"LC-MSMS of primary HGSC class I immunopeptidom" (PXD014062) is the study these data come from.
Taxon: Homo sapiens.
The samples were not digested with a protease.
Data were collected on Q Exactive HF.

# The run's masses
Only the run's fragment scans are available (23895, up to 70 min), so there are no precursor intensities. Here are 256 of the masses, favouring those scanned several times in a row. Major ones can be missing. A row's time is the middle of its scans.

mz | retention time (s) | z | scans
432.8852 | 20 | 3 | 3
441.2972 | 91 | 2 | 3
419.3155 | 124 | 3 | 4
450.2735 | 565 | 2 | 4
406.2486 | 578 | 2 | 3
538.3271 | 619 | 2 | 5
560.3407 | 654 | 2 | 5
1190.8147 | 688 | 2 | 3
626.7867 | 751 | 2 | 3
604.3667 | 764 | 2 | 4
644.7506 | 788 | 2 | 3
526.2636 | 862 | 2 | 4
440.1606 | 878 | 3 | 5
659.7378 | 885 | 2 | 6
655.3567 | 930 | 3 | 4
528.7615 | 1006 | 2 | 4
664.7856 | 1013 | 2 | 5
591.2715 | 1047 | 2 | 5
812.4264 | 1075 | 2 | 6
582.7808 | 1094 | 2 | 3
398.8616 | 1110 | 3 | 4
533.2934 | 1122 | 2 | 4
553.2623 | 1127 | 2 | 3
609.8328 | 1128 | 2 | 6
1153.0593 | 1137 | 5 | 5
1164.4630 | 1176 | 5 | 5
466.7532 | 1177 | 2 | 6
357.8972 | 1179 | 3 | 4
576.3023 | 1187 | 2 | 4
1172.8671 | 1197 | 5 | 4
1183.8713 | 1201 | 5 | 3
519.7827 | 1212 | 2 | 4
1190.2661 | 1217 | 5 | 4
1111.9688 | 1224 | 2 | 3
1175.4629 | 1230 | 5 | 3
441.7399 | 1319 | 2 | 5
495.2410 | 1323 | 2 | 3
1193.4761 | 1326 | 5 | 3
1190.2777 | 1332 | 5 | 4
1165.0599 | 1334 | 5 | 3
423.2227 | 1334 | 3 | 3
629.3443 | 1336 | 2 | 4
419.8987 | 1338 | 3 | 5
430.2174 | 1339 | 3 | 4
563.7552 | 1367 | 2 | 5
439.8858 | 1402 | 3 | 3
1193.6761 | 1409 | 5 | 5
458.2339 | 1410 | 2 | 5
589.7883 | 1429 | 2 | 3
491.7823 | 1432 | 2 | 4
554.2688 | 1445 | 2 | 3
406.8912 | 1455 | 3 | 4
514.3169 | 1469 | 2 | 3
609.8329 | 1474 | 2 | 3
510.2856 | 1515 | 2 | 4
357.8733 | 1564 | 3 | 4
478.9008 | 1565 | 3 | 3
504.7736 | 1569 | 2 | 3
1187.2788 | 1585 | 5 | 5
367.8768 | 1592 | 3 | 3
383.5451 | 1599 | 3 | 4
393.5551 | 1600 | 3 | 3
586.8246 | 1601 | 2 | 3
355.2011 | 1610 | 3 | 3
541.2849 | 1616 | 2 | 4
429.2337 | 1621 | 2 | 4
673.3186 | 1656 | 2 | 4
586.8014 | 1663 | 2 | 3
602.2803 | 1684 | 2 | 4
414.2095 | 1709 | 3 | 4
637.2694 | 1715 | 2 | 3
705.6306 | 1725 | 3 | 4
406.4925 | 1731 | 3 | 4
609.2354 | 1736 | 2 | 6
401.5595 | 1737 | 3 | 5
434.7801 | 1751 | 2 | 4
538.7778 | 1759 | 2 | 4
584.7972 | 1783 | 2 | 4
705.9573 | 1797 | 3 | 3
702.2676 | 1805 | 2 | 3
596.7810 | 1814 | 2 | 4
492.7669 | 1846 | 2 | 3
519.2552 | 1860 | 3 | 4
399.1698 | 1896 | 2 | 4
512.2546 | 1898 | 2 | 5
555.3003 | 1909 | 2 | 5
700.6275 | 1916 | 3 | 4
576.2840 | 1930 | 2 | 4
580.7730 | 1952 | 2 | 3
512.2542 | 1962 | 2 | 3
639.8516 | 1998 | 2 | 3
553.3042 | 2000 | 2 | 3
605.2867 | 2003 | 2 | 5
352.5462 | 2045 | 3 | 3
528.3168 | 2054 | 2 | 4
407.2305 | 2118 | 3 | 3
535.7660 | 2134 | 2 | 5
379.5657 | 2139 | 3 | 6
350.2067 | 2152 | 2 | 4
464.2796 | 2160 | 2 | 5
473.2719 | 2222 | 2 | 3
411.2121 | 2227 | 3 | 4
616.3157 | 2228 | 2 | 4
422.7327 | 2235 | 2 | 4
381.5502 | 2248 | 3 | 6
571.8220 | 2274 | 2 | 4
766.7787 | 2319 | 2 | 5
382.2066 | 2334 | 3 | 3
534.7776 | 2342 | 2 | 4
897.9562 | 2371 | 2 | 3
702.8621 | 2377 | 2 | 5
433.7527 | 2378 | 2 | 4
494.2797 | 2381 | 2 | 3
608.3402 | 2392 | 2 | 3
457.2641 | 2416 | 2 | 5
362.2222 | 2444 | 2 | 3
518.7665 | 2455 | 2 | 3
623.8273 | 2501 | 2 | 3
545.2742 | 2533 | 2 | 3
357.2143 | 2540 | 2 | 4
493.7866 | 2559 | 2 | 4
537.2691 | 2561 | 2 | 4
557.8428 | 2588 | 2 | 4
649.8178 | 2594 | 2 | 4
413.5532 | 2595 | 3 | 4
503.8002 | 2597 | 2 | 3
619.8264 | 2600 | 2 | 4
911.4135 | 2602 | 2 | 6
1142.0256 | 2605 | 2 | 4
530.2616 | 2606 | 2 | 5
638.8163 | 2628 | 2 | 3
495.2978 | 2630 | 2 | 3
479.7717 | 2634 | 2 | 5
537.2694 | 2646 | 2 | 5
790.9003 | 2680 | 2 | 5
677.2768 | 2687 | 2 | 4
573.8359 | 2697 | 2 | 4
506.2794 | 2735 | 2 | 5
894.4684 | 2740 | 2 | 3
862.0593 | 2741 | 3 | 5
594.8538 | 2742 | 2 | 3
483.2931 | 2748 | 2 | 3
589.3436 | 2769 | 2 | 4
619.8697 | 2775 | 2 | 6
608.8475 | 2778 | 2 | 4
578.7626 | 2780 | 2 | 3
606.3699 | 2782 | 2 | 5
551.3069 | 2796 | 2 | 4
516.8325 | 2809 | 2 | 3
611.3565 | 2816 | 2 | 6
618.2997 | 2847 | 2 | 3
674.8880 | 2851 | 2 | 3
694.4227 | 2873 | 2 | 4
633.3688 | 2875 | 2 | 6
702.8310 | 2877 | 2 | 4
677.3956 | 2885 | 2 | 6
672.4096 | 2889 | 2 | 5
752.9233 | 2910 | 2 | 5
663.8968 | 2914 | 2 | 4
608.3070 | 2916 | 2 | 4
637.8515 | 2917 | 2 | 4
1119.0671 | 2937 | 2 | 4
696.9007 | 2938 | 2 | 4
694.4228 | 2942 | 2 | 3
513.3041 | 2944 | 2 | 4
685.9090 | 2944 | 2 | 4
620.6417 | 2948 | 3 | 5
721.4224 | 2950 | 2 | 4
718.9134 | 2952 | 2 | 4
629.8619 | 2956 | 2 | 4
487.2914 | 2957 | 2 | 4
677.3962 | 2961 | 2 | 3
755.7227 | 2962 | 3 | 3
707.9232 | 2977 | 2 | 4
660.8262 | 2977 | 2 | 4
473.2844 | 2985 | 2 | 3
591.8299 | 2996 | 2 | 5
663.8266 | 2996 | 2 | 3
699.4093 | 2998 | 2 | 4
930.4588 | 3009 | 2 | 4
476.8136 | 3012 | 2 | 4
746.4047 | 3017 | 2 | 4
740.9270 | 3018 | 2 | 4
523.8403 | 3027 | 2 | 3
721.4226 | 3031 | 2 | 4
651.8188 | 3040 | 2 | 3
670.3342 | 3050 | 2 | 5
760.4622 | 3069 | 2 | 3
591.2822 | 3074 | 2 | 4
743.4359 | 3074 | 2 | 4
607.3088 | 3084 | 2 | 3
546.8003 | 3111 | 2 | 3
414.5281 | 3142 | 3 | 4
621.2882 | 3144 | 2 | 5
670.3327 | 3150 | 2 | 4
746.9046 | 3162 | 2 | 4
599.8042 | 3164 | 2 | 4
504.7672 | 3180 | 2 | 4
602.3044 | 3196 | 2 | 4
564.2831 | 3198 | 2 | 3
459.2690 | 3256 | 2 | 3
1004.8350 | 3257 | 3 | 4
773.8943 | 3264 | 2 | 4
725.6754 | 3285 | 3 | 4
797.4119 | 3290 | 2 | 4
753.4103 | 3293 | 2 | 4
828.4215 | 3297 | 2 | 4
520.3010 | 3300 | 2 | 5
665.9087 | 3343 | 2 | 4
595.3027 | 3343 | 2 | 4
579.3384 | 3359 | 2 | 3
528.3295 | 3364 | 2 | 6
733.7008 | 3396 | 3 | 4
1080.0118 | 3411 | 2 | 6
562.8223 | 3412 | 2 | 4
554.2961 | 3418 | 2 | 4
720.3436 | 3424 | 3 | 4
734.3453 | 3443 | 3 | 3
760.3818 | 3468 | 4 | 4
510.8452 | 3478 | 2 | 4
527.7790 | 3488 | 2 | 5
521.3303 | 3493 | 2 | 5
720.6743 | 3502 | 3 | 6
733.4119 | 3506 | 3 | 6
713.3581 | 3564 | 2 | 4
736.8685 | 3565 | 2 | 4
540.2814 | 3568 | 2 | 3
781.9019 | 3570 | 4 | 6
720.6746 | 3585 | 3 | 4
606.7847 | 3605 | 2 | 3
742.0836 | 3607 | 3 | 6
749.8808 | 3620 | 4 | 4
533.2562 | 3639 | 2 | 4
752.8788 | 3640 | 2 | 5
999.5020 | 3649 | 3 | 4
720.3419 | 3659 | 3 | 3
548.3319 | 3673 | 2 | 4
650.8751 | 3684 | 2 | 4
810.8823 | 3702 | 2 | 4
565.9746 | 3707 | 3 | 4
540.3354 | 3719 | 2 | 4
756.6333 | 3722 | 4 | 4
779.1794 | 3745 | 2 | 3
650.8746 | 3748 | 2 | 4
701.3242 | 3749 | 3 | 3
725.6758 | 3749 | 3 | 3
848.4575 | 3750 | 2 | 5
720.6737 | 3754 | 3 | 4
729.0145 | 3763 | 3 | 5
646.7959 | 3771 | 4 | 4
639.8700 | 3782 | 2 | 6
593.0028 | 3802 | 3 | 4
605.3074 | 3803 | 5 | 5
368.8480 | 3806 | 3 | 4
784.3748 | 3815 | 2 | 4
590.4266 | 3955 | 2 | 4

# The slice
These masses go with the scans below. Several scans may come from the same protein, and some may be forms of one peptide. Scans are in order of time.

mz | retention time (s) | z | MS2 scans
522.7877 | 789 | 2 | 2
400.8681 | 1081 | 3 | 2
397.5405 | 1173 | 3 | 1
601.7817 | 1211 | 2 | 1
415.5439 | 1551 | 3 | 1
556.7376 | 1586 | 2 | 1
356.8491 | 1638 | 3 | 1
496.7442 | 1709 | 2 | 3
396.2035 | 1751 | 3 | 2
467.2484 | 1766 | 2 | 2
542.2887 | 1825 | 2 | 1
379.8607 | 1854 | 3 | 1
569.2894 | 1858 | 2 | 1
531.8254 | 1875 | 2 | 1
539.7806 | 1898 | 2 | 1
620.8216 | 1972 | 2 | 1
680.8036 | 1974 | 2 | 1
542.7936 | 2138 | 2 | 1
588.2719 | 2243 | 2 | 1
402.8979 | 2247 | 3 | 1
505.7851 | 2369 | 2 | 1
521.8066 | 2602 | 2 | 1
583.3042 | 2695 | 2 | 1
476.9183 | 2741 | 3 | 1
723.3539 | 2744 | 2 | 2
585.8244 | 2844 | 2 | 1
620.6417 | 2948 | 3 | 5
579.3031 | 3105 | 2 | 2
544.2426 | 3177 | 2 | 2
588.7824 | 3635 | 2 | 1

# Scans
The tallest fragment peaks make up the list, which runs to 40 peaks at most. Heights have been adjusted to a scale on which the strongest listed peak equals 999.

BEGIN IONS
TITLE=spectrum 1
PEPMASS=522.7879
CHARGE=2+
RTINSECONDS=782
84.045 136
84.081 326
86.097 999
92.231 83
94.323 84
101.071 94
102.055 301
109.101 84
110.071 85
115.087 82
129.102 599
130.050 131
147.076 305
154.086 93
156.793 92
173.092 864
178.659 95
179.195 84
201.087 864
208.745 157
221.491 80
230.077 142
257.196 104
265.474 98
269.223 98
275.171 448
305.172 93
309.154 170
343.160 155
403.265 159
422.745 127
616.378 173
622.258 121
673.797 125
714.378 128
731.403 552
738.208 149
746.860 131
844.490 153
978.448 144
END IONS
Interpreted peaks: 147.076 y1; 275.171 y2; 403.265 y3; 616.378 y5; 731.403 y6; 844.490 y7; 422.745 y7^2+; 201.087 b2; 130.050 y1-NH3; 714.378 y6-NH3; 173.092 a2; 230.077 internal DN; 257.196 internal KK; 343.160 internal IDN; 84.045 Imm-E-H2O; 84.081 Imm-K-NH3; 86.097 Imm-L/I; 101.071 Imm-Q; 102.055 Imm-E
Proposed sequence: AEIDNVKKQ 0.99
Protein: Keratin, type II cytoskeletal 5 (KRT5, P13647) (or a close relative), a common contaminant

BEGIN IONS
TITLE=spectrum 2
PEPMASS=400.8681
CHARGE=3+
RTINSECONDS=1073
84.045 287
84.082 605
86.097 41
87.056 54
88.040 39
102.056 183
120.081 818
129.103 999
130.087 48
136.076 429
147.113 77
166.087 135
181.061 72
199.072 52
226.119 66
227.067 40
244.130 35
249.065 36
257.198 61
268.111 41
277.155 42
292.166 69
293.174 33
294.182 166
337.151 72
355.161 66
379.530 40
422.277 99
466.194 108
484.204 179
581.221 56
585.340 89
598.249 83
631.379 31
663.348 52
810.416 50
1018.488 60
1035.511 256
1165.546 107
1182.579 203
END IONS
Interpreted peaks: 166.087 y1; 294.182 y2; 422.277 y3; 585.340 y4; 293.174 y4^2+; 1035.511 b8; 277.155 y2-NH3; 810.416 y6-H2O; 227.067 b2-H2O; 355.161 b3-H2O; 484.204 b4-H2O; 598.249 b5-H2O; 1018.488 b8-NH3; 102.056 a1; 244.130 internal DK; 257.198 internal KK; 292.166 internal YK; 84.045 Imm-E-H2O; 84.082 Imm-K-NH3; 87.056 Imm-N; 88.040 Imm-D; 120.081 Imm-F; 136.076 Imm-Y
Proposed sequence: EDKENYKKF 0.99
Protein: Heat shock protein HSP 90-beta (HSP90AB1, P08238) (or a close relative)

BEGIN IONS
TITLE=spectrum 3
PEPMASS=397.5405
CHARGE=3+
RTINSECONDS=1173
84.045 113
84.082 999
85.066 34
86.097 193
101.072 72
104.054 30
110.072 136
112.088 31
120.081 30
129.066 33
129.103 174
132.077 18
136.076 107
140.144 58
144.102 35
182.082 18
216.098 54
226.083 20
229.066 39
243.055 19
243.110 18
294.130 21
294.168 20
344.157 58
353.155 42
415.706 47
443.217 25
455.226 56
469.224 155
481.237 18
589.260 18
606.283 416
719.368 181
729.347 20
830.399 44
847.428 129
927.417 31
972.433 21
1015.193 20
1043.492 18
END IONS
Interpreted peaks: 182.082 y1; 469.224 y3; 606.283 y4; 719.368 y5; 847.428 y6; 481.237 y7^2+; 589.260 y4-NH3; 830.399 y6-NH3; 415.706 y6-NH3^2+; 455.226 b4-NH3; 216.098 internal TN; 243.110 internal NQ; 294.168 internal HR; 344.157 internal TNQ; 84.045 Imm-Q-NH3; 84.082 Imm-K-NH3; 86.097 Imm-L/I; 101.072 Imm-Q; 104.054 Imm-M; 110.072 Imm-H; 112.088 Imm-R-NH3; 136.076 Imm-Y
Proposed sequence: KTNQLHRMY 0.99
Protein: COMM domain-containing protein 3 (COMMD3, Q9UBI1)

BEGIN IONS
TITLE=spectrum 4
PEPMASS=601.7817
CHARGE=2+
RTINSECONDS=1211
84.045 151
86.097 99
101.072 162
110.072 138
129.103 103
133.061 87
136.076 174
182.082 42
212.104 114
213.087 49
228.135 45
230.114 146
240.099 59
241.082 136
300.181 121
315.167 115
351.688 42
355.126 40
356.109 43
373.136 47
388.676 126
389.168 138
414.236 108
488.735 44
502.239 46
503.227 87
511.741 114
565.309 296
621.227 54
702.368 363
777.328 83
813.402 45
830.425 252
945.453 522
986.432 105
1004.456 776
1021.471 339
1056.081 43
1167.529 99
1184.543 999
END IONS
Interpreted peaks: 182.082 y1; 565.309 y4; 702.368 y5; 351.688 y5^2+; 830.425 y6; 945.453 y7; 373.136 b3; 1021.471 b8; 813.402 y6-NH3; 240.099 b2-H2O; 241.082 b2-NH3; 355.126 b3-H2O; 356.109 b3-NH3; 621.227 b5-NH3; 777.328 b6-NH3; 388.676 b6-H2O^2+; 389.168 b6-NH3^2+; 1004.456 b8-NH3; 502.239 b8-H2O^2+; 101.072 a1; 230.114 a2; 228.135 internal IN; 84.045 Imm-E-H2O; 86.097 Imm-L/I; 110.072 Imm-H; 136.076 Imm-Y
Proposed sequence: QEDQHRINY 0.99
Protein: Neuroguidin (NGDN, Q8NEJ9)

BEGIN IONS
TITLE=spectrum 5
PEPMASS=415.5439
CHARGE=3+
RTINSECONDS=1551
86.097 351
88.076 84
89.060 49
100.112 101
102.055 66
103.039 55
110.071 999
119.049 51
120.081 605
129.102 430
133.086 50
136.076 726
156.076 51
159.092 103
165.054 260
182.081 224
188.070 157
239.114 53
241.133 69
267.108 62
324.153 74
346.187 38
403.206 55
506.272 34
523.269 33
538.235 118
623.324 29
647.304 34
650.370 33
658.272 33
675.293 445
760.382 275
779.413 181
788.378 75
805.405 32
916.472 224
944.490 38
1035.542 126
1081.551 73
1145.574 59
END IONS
Interpreted peaks: 182.081 y1; 267.108 b2; 538.235 b4; 675.293 b5; 788.378 b6; 916.472 b7; 658.272 b5-NH3; 523.269 b8-H2O^2+; 239.114 a2; 647.304 a5; 760.382 a6; 86.097 Imm-L/I; 102.055 Imm-E; 110.071 Imm-H; 120.081 Imm-F; 136.076 Imm-Y
Proposed sequence: HEDRHIKFY 0.99
Protein: Striatin (STRN, O43815)

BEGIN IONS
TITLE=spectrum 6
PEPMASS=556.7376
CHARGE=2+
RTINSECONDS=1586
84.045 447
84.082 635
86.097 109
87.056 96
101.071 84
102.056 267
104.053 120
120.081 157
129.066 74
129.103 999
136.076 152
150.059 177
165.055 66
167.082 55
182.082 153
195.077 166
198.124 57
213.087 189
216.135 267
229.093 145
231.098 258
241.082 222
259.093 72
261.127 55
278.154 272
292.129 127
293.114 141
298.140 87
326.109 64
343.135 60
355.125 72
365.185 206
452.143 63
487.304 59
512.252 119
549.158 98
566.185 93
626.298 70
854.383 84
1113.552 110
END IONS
Interpreted peaks: 150.059 y1; 278.154 y2; 365.185 y3; 512.252 y4; 626.298 y5; 854.383 y7; 259.093 b2; 261.127 y2-NH3; 241.082 b2-H2O; 355.125 b3-H2O; 102.056 a1; 231.098 a2; 343.135 internal NNN; 84.045 Imm-E-H2O; 84.082 Imm-K-NH3; 87.056 Imm-N; 104.053 Imm-M; 120.081 Imm-F
Proposed sequence: EENNNFSKM 0.99
Protein: Stathmin (STMN1, P16949) (or a close relative)

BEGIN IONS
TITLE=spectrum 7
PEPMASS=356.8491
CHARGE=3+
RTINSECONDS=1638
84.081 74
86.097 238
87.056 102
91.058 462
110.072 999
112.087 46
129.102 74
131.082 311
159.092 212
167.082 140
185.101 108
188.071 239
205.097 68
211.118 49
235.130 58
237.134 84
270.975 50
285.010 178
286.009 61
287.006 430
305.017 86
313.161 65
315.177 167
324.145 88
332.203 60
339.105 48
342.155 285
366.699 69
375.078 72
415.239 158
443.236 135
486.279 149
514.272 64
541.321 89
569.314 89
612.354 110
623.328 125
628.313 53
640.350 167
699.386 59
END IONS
Interpreted peaks: 205.097 y1; 342.155 y2; 315.177 b3; 443.236 b4; 514.272 b5; 628.313 b6; 324.145 y2-H2O; 131.082 a2; 415.239 a4; 486.279 a5; 87.056 Imm-N; 110.072 Imm-H; 112.087 Imm-R-NH3; 159.092 Imm-W
Proposed sequence: SARQANVHW 0.99
Protein: G patch domain-containing protein 2-like (GPATCH2L, Q9NWQ4)

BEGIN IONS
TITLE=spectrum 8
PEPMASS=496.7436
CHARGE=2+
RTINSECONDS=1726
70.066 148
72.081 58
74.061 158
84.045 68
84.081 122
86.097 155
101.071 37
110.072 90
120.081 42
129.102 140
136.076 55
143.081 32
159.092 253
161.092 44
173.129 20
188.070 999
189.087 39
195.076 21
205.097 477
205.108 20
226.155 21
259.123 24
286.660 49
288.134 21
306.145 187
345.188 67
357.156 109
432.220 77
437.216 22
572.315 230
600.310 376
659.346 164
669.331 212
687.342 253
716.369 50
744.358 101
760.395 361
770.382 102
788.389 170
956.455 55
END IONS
Interpreted peaks: 205.097 y1; 306.145 y2; 189.087 b2; 345.188 b3; 432.220 b4; 600.310 b6; 687.342 b7; 788.389 b8; 288.134 y2-H2O; 669.331 b7-H2O; 770.382 b8-H2O; 161.092 a2; 572.315 a6; 659.346 a7; 760.395 a8; 70.066 Imm-P; 74.061 Imm-T; 159.092 Imm-W
Proposed sequence: STRSPASTW 0.99
Protein: Rap guanine nucleotide exchange factor 3 (RAPGEF3, O95398)

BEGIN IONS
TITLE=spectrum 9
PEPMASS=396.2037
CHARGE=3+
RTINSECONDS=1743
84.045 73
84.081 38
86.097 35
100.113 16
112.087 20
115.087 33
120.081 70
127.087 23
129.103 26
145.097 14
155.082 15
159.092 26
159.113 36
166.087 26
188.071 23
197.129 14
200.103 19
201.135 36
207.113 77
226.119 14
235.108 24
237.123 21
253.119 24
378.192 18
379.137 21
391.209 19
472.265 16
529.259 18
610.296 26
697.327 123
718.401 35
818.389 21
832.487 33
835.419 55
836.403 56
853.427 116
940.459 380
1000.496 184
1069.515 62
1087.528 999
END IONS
Interpreted peaks: 166.087 y1; 253.119 y2; 610.296 y6; 697.327 y7; 853.427 y8; 1000.496 y9; 1087.528 y10; 235.108 y2-H2O; 391.209 y3-H2O; 835.419 y8-H2O; 836.403 y8-NH3; 1069.515 y10-H2O; 472.265 b4-H2O; 159.113 a2; 112.087 Imm-R-NH3; 120.081 Imm-F
Proposed sequence: VSFRSGGSRSF 0.99
Protein: Keratin, type II cytoskeletal 5 (KRT5, P13647) (or a close relative), a common contaminant

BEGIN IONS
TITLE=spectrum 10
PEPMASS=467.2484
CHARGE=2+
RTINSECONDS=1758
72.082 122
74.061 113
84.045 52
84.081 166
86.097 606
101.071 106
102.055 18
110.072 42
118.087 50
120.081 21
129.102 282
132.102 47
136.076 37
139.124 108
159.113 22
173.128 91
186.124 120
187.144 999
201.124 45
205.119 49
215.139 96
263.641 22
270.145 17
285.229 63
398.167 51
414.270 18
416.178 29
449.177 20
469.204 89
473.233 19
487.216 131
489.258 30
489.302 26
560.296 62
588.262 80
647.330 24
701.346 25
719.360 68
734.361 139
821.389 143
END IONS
Interpreted peaks: 132.102 y1; 416.178 b4; 487.216 b5; 588.262 b6; 701.346 b7; 215.139 y2-H2O; 398.167 b4-H2O; 469.204 b5-H2O; 74.061 Imm-T; 84.045 Imm-E-H2O; 86.097 Imm-L/I; 102.055 Imm-E
Proposed sequence: AENTATLTL 0.85; TLDDGKATL 0.10
More than one peptide fits the precursor and some of the fragments.

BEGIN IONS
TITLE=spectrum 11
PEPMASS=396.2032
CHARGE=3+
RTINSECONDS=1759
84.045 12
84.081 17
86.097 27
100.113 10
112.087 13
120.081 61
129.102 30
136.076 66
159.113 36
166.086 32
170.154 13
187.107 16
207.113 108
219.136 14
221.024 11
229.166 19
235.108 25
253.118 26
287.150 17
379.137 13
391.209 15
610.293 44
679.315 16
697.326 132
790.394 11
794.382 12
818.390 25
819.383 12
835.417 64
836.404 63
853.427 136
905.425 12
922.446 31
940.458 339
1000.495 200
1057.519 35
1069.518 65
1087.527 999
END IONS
Same precursor as scan 9 and at about the same time. Recurring here: scan 9's y1, y2, y6, y7, y8, y9 and y10.
Interpreted peaks: 166.086 y1; 253.118 y2; 610.293 y6; 697.326 y7; 853.427 y8; 1000.495 y9; 1087.527 y10; 187.107 b2; 235.108 y2-H2O; 391.209 y3-H2O; 679.315 y7-H2O; 835.417 y8-H2O; 836.404 y8-NH3; 1069.518 y10-H2O; 159.113 a2; 112.087 Imm-R-NH3; 120.081 Imm-F
Proposed sequence: VSFRSGGSRSF 0.99
Protein: Keratin, type II cytoskeletal 5 (KRT5, P13647) (or a close relative), a common contaminant

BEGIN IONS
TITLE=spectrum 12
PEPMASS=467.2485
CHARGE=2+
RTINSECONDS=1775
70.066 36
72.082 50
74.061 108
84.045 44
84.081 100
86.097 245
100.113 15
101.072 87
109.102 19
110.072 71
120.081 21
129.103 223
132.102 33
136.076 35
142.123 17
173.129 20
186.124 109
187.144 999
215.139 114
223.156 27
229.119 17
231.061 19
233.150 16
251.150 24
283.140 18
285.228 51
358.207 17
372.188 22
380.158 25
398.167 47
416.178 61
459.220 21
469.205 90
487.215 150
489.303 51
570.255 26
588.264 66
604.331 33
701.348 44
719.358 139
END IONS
Interpreted peaks: 132.102 y1; 233.150 y2; 489.303 y5; 604.331 y6; 719.358 y7; 215.139 b2; 701.348 b7; 74.061 a1; 187.144 a2; 186.124 internal GK; 229.119 internal LD; 231.061 internal DD; 358.207 internal GKAT; 372.188 internal DGKA; 416.178 internal DDGK; 84.081 Imm-K-NH3; 86.097 Imm-L/I
Proposed sequence: TLDDGKATL 0.99
Protein: Paired box protein Pax-8 (PAX8, Q06710)

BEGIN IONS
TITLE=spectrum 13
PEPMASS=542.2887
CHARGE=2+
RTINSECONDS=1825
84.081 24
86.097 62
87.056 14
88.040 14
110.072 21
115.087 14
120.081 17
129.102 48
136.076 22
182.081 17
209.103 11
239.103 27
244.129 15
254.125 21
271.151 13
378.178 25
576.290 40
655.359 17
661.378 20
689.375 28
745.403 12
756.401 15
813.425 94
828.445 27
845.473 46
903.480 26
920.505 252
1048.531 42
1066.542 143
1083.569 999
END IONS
Interpreted peaks: 182.081 y1; 239.103 y2; 655.359 y5; 756.401 y6; 813.425 y7; 271.151 b2; 576.290 b5; 689.375 b6; 845.473 b7; 378.178 y3-NH3; 254.125 b2-NH3; 828.445 b7-NH3; 87.056 a1; 661.378 a6; 1083.569 parent; 86.097 Imm-L/I; 120.081 Imm-F; 136.076 Imm-Y
Proposed sequence: NRGTFIRGY 0.99
Protein: Inositol 1,4,5-trisphosphate-gated calcium channel ITPR3 (ITPR3, Q14573)

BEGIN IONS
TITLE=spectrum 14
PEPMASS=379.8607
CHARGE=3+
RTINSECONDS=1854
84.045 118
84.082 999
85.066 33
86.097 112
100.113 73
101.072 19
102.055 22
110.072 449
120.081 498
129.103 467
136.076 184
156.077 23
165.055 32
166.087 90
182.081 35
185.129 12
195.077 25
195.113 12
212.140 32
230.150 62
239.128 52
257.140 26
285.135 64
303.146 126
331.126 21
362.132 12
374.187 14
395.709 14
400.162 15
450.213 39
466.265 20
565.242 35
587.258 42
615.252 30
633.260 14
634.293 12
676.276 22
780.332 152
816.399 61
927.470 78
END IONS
Interpreted peaks: 166.087 y1; 303.146 y2; 450.213 y3; 565.242 y4; 780.332 y6; 230.150 b2; 285.135 y2-H2O; 676.276 y5-NH3; 212.140 b2-H2O; 374.187 parent-NH3^3+; 331.126 internal SQD; 400.162 internal DFH; 84.045 Imm-Q-NH3; 84.082 Imm-K-NH3; 101.072 Imm-Q; 110.072 Imm-H; 120.081 Imm-F
Proposed sequence: KTKSQDFHF 0.99
Protein: Solute carrier family 15 member 2 (SLC15A2, Q16348)

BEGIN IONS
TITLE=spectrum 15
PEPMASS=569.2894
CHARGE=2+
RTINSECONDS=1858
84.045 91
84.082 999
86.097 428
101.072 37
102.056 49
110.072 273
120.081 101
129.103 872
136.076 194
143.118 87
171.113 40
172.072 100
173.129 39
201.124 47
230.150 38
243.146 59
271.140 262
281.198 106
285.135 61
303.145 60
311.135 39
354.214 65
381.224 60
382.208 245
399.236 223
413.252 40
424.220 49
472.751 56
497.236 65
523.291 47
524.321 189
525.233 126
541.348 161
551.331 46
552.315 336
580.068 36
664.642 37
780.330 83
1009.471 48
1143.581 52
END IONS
The same neutral mass as scan 14, in a different charge state and at about the same time. The peaks in common include that scan's b2, y2 and y6.
Interpreted peaks: 303.145 y2; 780.330 y6; 1009.471 y8; 230.150 b2; 285.135 y2-H2O; 84.045 Imm-Q-NH3; 84.082 Imm-K-NH3; 101.072 Imm-Q; 110.072 Imm-H; 120.081 Imm-F
Proposed sequence: KTKSQDFHF 0.90
Protein: Solute carrier family 15 member 2 (SLC15A2, Q16348)

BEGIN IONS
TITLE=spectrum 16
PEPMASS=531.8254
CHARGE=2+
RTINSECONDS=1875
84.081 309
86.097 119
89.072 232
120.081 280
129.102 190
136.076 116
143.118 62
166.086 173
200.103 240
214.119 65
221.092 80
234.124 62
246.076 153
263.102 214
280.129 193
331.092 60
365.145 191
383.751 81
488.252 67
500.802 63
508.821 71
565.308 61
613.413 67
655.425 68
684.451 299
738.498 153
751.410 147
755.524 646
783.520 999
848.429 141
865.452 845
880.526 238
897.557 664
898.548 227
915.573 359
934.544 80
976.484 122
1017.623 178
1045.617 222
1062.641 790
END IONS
Interpreted peaks: 166.086 y1; 280.129 y2; 934.544 y8; 613.413 b5; 684.451 b6; 783.520 b7; 897.557 b8; 263.102 y2-NH3; 383.751 b7-NH3^2+; 755.524 a7; 1062.641 parent; 84.081 Imm-K-NH3; 86.097 Imm-L/I; 120.081 Imm-F
Proposed sequence: KSRKLAVNF 0.99
Protein: 5'-3' exoribonuclease 1 (XRN1, Q8IZH2)

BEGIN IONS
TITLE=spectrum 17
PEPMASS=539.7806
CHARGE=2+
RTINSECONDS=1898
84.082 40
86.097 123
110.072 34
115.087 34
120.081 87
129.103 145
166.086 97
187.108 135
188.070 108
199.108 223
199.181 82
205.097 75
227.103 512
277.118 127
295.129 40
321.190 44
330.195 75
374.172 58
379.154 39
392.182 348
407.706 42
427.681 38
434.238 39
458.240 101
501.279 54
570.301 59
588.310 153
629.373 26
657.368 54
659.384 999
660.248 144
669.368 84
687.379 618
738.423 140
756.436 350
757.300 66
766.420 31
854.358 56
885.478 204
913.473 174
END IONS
Interpreted peaks: 166.086 y1; 295.129 y2; 392.182 y3; 501.279 b4; 588.310 b5; 687.379 b6; 913.473 b8; 277.118 y2-H2O; 374.172 y3-H2O; 570.301 b5-H2O; 669.368 b6-H2O; 766.420 b7-H2O; 659.384 a6; 885.478 a8; 84.082 Imm-K-NH3; 120.081 Imm-F
Proposed sequence: RSKESVPEF 0.99
Protein: Stathmin (STMN1, P16949)

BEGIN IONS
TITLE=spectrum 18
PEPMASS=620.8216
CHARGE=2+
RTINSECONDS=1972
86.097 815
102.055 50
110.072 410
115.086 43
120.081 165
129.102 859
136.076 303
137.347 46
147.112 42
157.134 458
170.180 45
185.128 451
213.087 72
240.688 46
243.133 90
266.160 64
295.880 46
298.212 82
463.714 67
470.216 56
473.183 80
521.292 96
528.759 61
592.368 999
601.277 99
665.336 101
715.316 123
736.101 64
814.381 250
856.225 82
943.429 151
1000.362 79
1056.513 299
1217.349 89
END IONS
Interpreted peaks: 473.183 y4; 601.277 y5; 715.316 y6; 814.381 y7; 943.429 y8; 1056.513 y9; 528.759 y9^2+; 185.128 b2; 298.212 b3; 157.134 a2; 243.133 internal LE; 86.097 Imm-L/I; 102.055 Imm-E; 110.072 Imm-H
Proposed sequence: ALLEVNKGHEM 0.99
Protein: Mesothelin (MSLN, Q13421)

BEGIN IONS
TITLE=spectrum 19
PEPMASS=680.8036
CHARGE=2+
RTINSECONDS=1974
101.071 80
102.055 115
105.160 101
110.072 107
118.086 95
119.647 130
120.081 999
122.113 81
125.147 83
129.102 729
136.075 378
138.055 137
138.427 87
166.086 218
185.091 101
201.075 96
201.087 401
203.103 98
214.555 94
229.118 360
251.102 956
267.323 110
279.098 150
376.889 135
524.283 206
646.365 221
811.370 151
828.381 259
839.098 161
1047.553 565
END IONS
Interpreted peaks: no assignments
Proposed sequence: unidentified

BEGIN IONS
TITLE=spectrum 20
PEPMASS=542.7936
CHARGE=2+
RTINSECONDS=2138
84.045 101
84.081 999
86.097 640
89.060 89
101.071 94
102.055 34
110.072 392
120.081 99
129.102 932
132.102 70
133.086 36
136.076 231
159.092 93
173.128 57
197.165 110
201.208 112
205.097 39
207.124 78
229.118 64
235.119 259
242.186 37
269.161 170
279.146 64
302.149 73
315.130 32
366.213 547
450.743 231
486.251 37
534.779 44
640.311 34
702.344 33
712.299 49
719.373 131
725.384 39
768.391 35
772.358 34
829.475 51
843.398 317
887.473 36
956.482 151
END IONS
Interpreted peaks: 132.102 y1; 269.161 y2; 366.213 y3; 772.358 y6; 843.398 y7; 956.482 y8; 242.186 b2; 719.373 b6; 640.311 y5-NH3; 702.344 b6-NH3; 207.124 internal PH-CO; 235.119 internal PH; 315.130 internal ADQ; 84.045 Imm-Q-NH3; 84.081 Imm-K-NH3; 86.097 Imm-L/I; 101.071 Imm-Q; 110.072 Imm-H; 136.076 Imm-Y
Proposed sequence: KLADQYPHL 0.99
Protein: Transcription factor SOX-9 (SOX9, P48436) (or a close relative)

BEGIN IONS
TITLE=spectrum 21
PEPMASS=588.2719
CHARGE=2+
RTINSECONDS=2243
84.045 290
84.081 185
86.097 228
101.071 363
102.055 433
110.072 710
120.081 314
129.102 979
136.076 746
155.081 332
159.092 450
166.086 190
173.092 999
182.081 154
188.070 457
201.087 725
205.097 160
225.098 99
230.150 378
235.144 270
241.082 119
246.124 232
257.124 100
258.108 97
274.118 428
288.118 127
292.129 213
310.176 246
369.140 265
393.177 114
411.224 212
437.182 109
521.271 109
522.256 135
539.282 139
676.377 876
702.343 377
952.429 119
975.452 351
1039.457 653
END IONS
Interpreted peaks: 182.081 y1; 310.176 y2; 411.224 y3; 539.282 y4; 702.343 y5; 975.452 y7; 201.087 b2; 288.118 b3; 521.271 y4-H2O; 522.256 y4-NH3; 173.092 a2; 393.177 internal YQT; 437.182 internal SWY; 84.045 Imm-E-H2O; 84.081 Imm-K-NH3; 101.071 Imm-Q; 102.055 Imm-E; 136.076 Imm-Y; 159.092 Imm-W
Proposed sequence: AESWYQTKY 0.99
Protein: Keratin, type II cytoskeletal 5 (KRT5, P13647) (or a close relative), a common contaminant

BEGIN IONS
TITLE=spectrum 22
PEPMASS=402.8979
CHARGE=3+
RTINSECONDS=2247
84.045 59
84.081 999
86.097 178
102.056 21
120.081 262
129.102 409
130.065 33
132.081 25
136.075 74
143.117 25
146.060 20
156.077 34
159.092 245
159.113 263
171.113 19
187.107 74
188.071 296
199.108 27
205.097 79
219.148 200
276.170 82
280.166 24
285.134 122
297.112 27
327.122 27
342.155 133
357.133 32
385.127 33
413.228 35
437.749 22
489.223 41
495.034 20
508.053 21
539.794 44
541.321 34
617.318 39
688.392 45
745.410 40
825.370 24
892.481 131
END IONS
Interpreted peaks: 205.097 y1; 342.155 y2; 489.223 y3; 617.318 y4; 745.410 y5; 892.481 y6; 539.794 y8^2+; 199.108 b2-NH3; 413.228 internal KFH; 541.321 internal KKFH; 84.081 Imm-K-NH3; 120.081 Imm-F; 159.092 Imm-W
Proposed sequence: KSVFKKFHW 0.99
Protein: SWI/SNF-related matrix-associated actin-dependent regulator of chromatin subfamily A member 1 (SMARCA1, P28370)

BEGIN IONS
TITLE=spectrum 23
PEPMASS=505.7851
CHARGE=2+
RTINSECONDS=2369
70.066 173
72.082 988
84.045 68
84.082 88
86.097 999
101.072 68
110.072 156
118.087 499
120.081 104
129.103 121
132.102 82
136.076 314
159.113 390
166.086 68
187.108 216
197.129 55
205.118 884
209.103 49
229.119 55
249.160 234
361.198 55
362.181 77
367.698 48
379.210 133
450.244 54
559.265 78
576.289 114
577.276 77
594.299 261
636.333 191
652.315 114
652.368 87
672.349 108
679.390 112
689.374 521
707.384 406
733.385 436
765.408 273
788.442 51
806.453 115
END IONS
Interpreted peaks: 118.087 y1; 205.118 y2; 379.210 b3; 450.244 b4; 594.299 b6; 707.384 b7; 806.453 b8; 187.108 y2-H2O; 361.198 b3-H2O; 362.181 b3-NH3; 576.289 b6-H2O; 577.276 b6-NH3; 689.374 b7-H2O; 788.442 b8-H2O; 101.072 a1; 679.390 a7; 209.103 internal HA; 72.082 Imm-V; 84.045 Imm-Q-NH3; 86.097 Imm-L/I; 110.072 Imm-H
Proposed sequence: QLHAGSLVSV 0.99
Protein: Mitofusin-2 (MFN2, O95140)

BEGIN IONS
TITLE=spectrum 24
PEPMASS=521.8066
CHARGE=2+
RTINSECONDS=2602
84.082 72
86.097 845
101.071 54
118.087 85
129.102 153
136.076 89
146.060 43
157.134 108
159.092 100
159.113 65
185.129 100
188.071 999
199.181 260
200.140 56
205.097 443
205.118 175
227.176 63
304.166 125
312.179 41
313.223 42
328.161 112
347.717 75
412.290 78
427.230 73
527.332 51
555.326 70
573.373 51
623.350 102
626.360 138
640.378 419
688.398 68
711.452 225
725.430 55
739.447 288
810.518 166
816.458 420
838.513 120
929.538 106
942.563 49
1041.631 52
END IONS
Interpreted peaks: 205.097 y1; 304.166 y2; 185.129 b2; 313.223 b3; 412.290 b4; 640.378 b6; 739.447 b7; 838.513 b8; 623.350 b6-NH3; 312.179 b6-NH3^2+; 157.134 a2; 711.452 a7; 810.518 a8; 200.140 internal AK; 328.161 internal VNN; 427.230 internal VNNV; 84.082 Imm-K-NH3; 86.097 Imm-L/I; 159.092 Imm-W
Proposed sequence: IAKVNNVVW 0.99
Protein: Threonine--tRNA ligase 1, cytoplasmic (TARS1, P26639)

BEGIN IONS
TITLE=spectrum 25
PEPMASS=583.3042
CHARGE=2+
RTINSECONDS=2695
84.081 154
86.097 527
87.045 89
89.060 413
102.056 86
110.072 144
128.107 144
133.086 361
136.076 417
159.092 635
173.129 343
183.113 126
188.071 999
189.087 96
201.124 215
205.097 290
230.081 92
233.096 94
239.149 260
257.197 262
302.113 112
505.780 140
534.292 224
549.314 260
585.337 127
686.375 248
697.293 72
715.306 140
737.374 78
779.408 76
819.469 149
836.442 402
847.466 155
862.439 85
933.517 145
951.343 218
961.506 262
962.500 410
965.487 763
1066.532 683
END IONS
Interpreted peaks: 205.097 y1; 737.374 y5; 836.442 y6; 965.487 y7; 1066.532 y8; 201.124 b2; 585.337 b5; 847.466 b7; 961.506 b8; 302.113 y2-NH3; 183.113 b2-H2O; 173.129 a2; 819.469 a7; 933.517 a8; 102.056 Imm-E; 136.076 Imm-Y; 159.092 Imm-W
Proposed sequence: VTEVRVYNW 0.99
Protein: Hepatocyte nuclear factor 1-alpha (HNF1A, P20823) (or a close relative)

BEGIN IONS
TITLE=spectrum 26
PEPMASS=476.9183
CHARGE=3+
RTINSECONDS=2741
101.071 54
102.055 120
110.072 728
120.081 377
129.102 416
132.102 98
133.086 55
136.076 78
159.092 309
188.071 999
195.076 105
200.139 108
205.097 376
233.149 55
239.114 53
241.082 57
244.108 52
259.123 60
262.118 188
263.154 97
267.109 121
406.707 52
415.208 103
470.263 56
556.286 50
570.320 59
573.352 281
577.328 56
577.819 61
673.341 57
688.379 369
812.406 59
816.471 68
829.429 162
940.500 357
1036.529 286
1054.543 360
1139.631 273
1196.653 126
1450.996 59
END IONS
Interpreted peaks: 205.097 y1; 262.118 y2; 267.109 b2; 812.406 b6; 406.707 b6^2+; 940.500 b7; 1054.543 b8; 244.108 y2-H2O; 1036.529 b8-H2O; 239.114 a2; 102.055 Imm-E; 110.072 Imm-H; 120.081 Imm-F; 159.092 Imm-W
Proposed sequence: HEERFLKNIGW 0.99
Protein: Immediate early response 3-interacting protein 1 (IER3IP1, Q9Y5U9)

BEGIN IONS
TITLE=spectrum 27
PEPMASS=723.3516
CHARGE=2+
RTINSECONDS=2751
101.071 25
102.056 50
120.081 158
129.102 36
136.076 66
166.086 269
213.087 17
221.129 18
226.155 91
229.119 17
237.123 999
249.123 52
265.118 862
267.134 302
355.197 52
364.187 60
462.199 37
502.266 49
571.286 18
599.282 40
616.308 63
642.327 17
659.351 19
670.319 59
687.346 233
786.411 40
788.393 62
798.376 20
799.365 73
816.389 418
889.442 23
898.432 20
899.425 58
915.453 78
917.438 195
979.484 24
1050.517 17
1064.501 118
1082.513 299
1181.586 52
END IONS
Interpreted peaks: 166.086 y1; 267.134 y2; 1082.513 y9; 1181.586 y10; 265.118 b2; 364.187 b3; 979.484 b8; 1050.517 b9; 249.123 y2-H2O; 1064.501 y9-H2O; 237.123 a2; 226.155 internal PK; 355.197 internal PKE; 462.199 internal EFNA; 502.266 internal PKEF; 616.308 internal PKEFN; 687.346 internal PKEFNA; 102.056 Imm-E; 120.081 Imm-F; 136.076 Imm-Y
Proposed sequence: TYVPKEFNAETF 0.99
Protein: Albumin (ALB, P02768)

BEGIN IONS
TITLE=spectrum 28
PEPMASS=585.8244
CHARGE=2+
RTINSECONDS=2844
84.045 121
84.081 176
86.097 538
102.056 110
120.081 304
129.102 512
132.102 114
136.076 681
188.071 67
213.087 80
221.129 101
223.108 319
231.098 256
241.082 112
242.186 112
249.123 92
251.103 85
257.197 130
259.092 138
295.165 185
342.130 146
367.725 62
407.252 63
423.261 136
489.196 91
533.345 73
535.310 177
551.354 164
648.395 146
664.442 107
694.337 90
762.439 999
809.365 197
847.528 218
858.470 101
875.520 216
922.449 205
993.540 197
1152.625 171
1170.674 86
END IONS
Interpreted peaks: 132.102 y1; 295.165 y2; 423.261 y3; 551.354 y4; 664.442 y5; 259.092 b2; 533.345 y4-H2O; 241.082 b2-H2O; 342.130 b3-H2O; 489.196 b4-H2O; 858.470 b7-H2O; 102.056 a1; 231.098 a2; 221.129 internal TF-CO; 242.186 internal LK; 249.123 internal TF; 257.197 internal KK; 84.045 Imm-E-H2O; 84.081 Imm-K-NH3; 86.097 Imm-L/I; 120.081 Imm-F; 136.076 Imm-Y
Proposed sequence: EETFLKKYL 0.99
Protein: Albumin (ALB, P02768)

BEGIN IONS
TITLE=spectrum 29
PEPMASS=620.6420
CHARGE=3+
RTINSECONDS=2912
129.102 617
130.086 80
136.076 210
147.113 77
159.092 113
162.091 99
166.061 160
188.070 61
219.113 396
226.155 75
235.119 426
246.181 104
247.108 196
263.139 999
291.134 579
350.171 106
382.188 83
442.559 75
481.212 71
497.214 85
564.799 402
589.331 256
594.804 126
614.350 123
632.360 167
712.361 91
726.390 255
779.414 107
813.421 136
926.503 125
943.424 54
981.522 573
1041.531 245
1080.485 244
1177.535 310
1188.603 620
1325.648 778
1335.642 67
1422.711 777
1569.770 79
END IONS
Interpreted peaks: no assignments
Proposed sequence: no reliable match

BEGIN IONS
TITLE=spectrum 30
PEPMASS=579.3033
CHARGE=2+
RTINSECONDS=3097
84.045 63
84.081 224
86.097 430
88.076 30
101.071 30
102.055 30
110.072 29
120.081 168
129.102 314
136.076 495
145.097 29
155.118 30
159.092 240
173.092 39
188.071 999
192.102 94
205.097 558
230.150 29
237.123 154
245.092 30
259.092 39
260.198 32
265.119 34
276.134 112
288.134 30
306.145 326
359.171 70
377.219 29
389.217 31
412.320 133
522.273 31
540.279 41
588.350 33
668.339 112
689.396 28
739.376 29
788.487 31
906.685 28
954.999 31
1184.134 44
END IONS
Interpreted peaks: 205.097 y1; 306.145 y2; 265.119 b2; 540.279 b4; 668.339 b5; 288.134 y2-H2O; 359.171 y3-H2O; 522.273 b4-H2O; 237.123 a2; 145.097 internal AT-CO; 173.092 internal AT; 230.150 internal TK; 276.134 internal FQ; 377.219 internal TKF; 389.217 internal FQI; 84.045 Imm-Q-NH3; 84.081 Imm-K-NH3; 86.097 Imm-L/I; 101.071 Imm-Q; 120.081 Imm-F; 136.076 Imm-Y; 159.092 Imm-W
Proposed sequence: YTKFQIATW 0.90
Protein: Methylsterol monooxygenase 1 (MSMO1, Q15800)

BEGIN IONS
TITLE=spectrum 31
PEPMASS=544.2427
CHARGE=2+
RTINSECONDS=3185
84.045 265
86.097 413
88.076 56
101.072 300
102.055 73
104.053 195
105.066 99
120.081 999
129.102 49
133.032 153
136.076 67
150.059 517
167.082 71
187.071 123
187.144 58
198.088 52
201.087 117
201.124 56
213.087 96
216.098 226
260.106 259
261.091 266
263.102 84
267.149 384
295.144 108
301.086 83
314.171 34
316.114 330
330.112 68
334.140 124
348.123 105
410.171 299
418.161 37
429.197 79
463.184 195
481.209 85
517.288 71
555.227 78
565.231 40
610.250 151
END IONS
Interpreted peaks: 150.059 y1; 295.144 b2; 410.171 b3; 481.209 b4; 610.250 b5; 260.106 y2-H2O; 261.091 y2-NH3; 348.123 y3-NH3; 267.149 a2; 187.071 internal DA; 198.088 internal SQ-H2O; 201.087 internal AE; 201.124 internal LS; 216.098 internal SQ; 263.102 internal FD; 314.171 internal AEL; 316.114 internal DAE; 334.140 internal FDA; 429.197 internal DAEL; 463.184 internal FDAE; 84.045 Imm-E-H2O; 86.097 Imm-L/I; 101.072 Imm-Q; 102.055 Imm-E; 104.053 Imm-M; 120.081 Imm-F
Proposed sequence: FFDAELSQM 0.99
Protein: Keratin, type II cytoskeletal 5 (KRT5, P13647) (or a close relative), a common contaminant

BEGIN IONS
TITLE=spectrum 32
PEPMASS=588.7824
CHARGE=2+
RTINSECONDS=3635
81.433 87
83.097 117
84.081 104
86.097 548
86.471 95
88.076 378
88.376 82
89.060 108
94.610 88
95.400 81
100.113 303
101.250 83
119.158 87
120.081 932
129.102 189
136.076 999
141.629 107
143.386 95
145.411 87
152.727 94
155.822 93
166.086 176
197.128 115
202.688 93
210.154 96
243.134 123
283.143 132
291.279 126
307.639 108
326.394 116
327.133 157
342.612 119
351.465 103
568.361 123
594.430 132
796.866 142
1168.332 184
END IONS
Interpreted peaks: no assignments
Proposed sequence: none found

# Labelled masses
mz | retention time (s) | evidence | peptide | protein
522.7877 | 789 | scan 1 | AEIDNVKKQ | KRT5 (or a close relative), a contaminant
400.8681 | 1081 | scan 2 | EDKENYKKF | HSP90AB1 (or a close relative)
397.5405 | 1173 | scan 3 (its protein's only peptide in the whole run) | KTNQLHRMY | COMMD3 (rests on one peptide)
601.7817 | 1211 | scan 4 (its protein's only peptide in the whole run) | QEDQHRINY | NGDN (rests on one peptide)
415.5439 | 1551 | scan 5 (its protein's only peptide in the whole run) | HEDRHIKFY | STRN (rests on one peptide)
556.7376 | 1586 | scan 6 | EENNNFSKM | STMN1 (or a close relative)
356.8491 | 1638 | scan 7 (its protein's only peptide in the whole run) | SARQANVHW | GPATCH2L (rests on one peptide)
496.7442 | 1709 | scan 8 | STRSPASTW | RAPGEF3
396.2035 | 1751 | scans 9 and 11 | VSFRSGGSRSF | KRT5 (or a close relative), a contaminant
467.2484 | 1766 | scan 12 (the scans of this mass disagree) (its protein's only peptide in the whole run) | TLDDGKATL | PAX8 (rests on one peptide)
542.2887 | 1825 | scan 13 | NRGTFIRGY | ITPR3
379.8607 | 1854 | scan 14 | KTKSQDFHF | SLC15A2
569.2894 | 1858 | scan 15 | KTKSQDFHF | SLC15A2
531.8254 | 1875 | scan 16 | KSRKLAVNF | XRN1
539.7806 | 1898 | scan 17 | RSKESVPEF | STMN1
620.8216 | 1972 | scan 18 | ALLEVNKGHEM | MSLN
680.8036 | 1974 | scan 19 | unknown | -
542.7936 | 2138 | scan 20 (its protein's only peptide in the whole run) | KLADQYPHL | SOX9 (or a close relative) (rests on one peptide)
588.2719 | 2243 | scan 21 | AESWYQTKY | KRT5 (or a close relative), a contaminant
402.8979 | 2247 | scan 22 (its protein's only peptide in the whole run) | KSVFKKFHW | SMARCA1 (rests on one peptide)
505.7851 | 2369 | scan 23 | QLHAGSLVSV | MFN2
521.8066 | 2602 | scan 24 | IAKVNNVVW | TARS1
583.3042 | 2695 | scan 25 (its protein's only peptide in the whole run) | VTEVRVYNW | HNF1A (or a close relative) (rests on one peptide)
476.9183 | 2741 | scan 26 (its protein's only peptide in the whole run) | HEERFLKNIGW | IER3IP1 (rests on one peptide)
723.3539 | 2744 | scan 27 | TYVPKEFNAETF | ALB
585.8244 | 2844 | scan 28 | EETFLKKYL | ALB
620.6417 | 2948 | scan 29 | unknown | -
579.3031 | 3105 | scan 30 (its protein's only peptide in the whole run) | YTKFQIATW | MSMO1 (rests on one peptide)
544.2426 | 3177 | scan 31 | FFDAELSQM | KRT5 (or a close relative), a contaminant
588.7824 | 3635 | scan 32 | unknown | -

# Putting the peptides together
- Scans 1, 9, 11, 21 and 31: 4 peptides of Keratin, type II cytoskeletal 5 (KRT5, P13647), a common contaminant. These scans cover residues 7-17, 306-314, 357-365 and 398-406 of its 590 residues. 1 of the peptides could also come from a close relative.
- Scans 6 and 17: 2 peptides of Stathmin (STMN1, P16949). These scans cover residues 27-35 and 88-96 of its 149 residues. 1 of the peptides could also come from a close relative.
- Scans 27 and 28: 2 peptides of Albumin (ALB, P02768). These scans cover residues 155-163 and 520-531 of its 609 residues.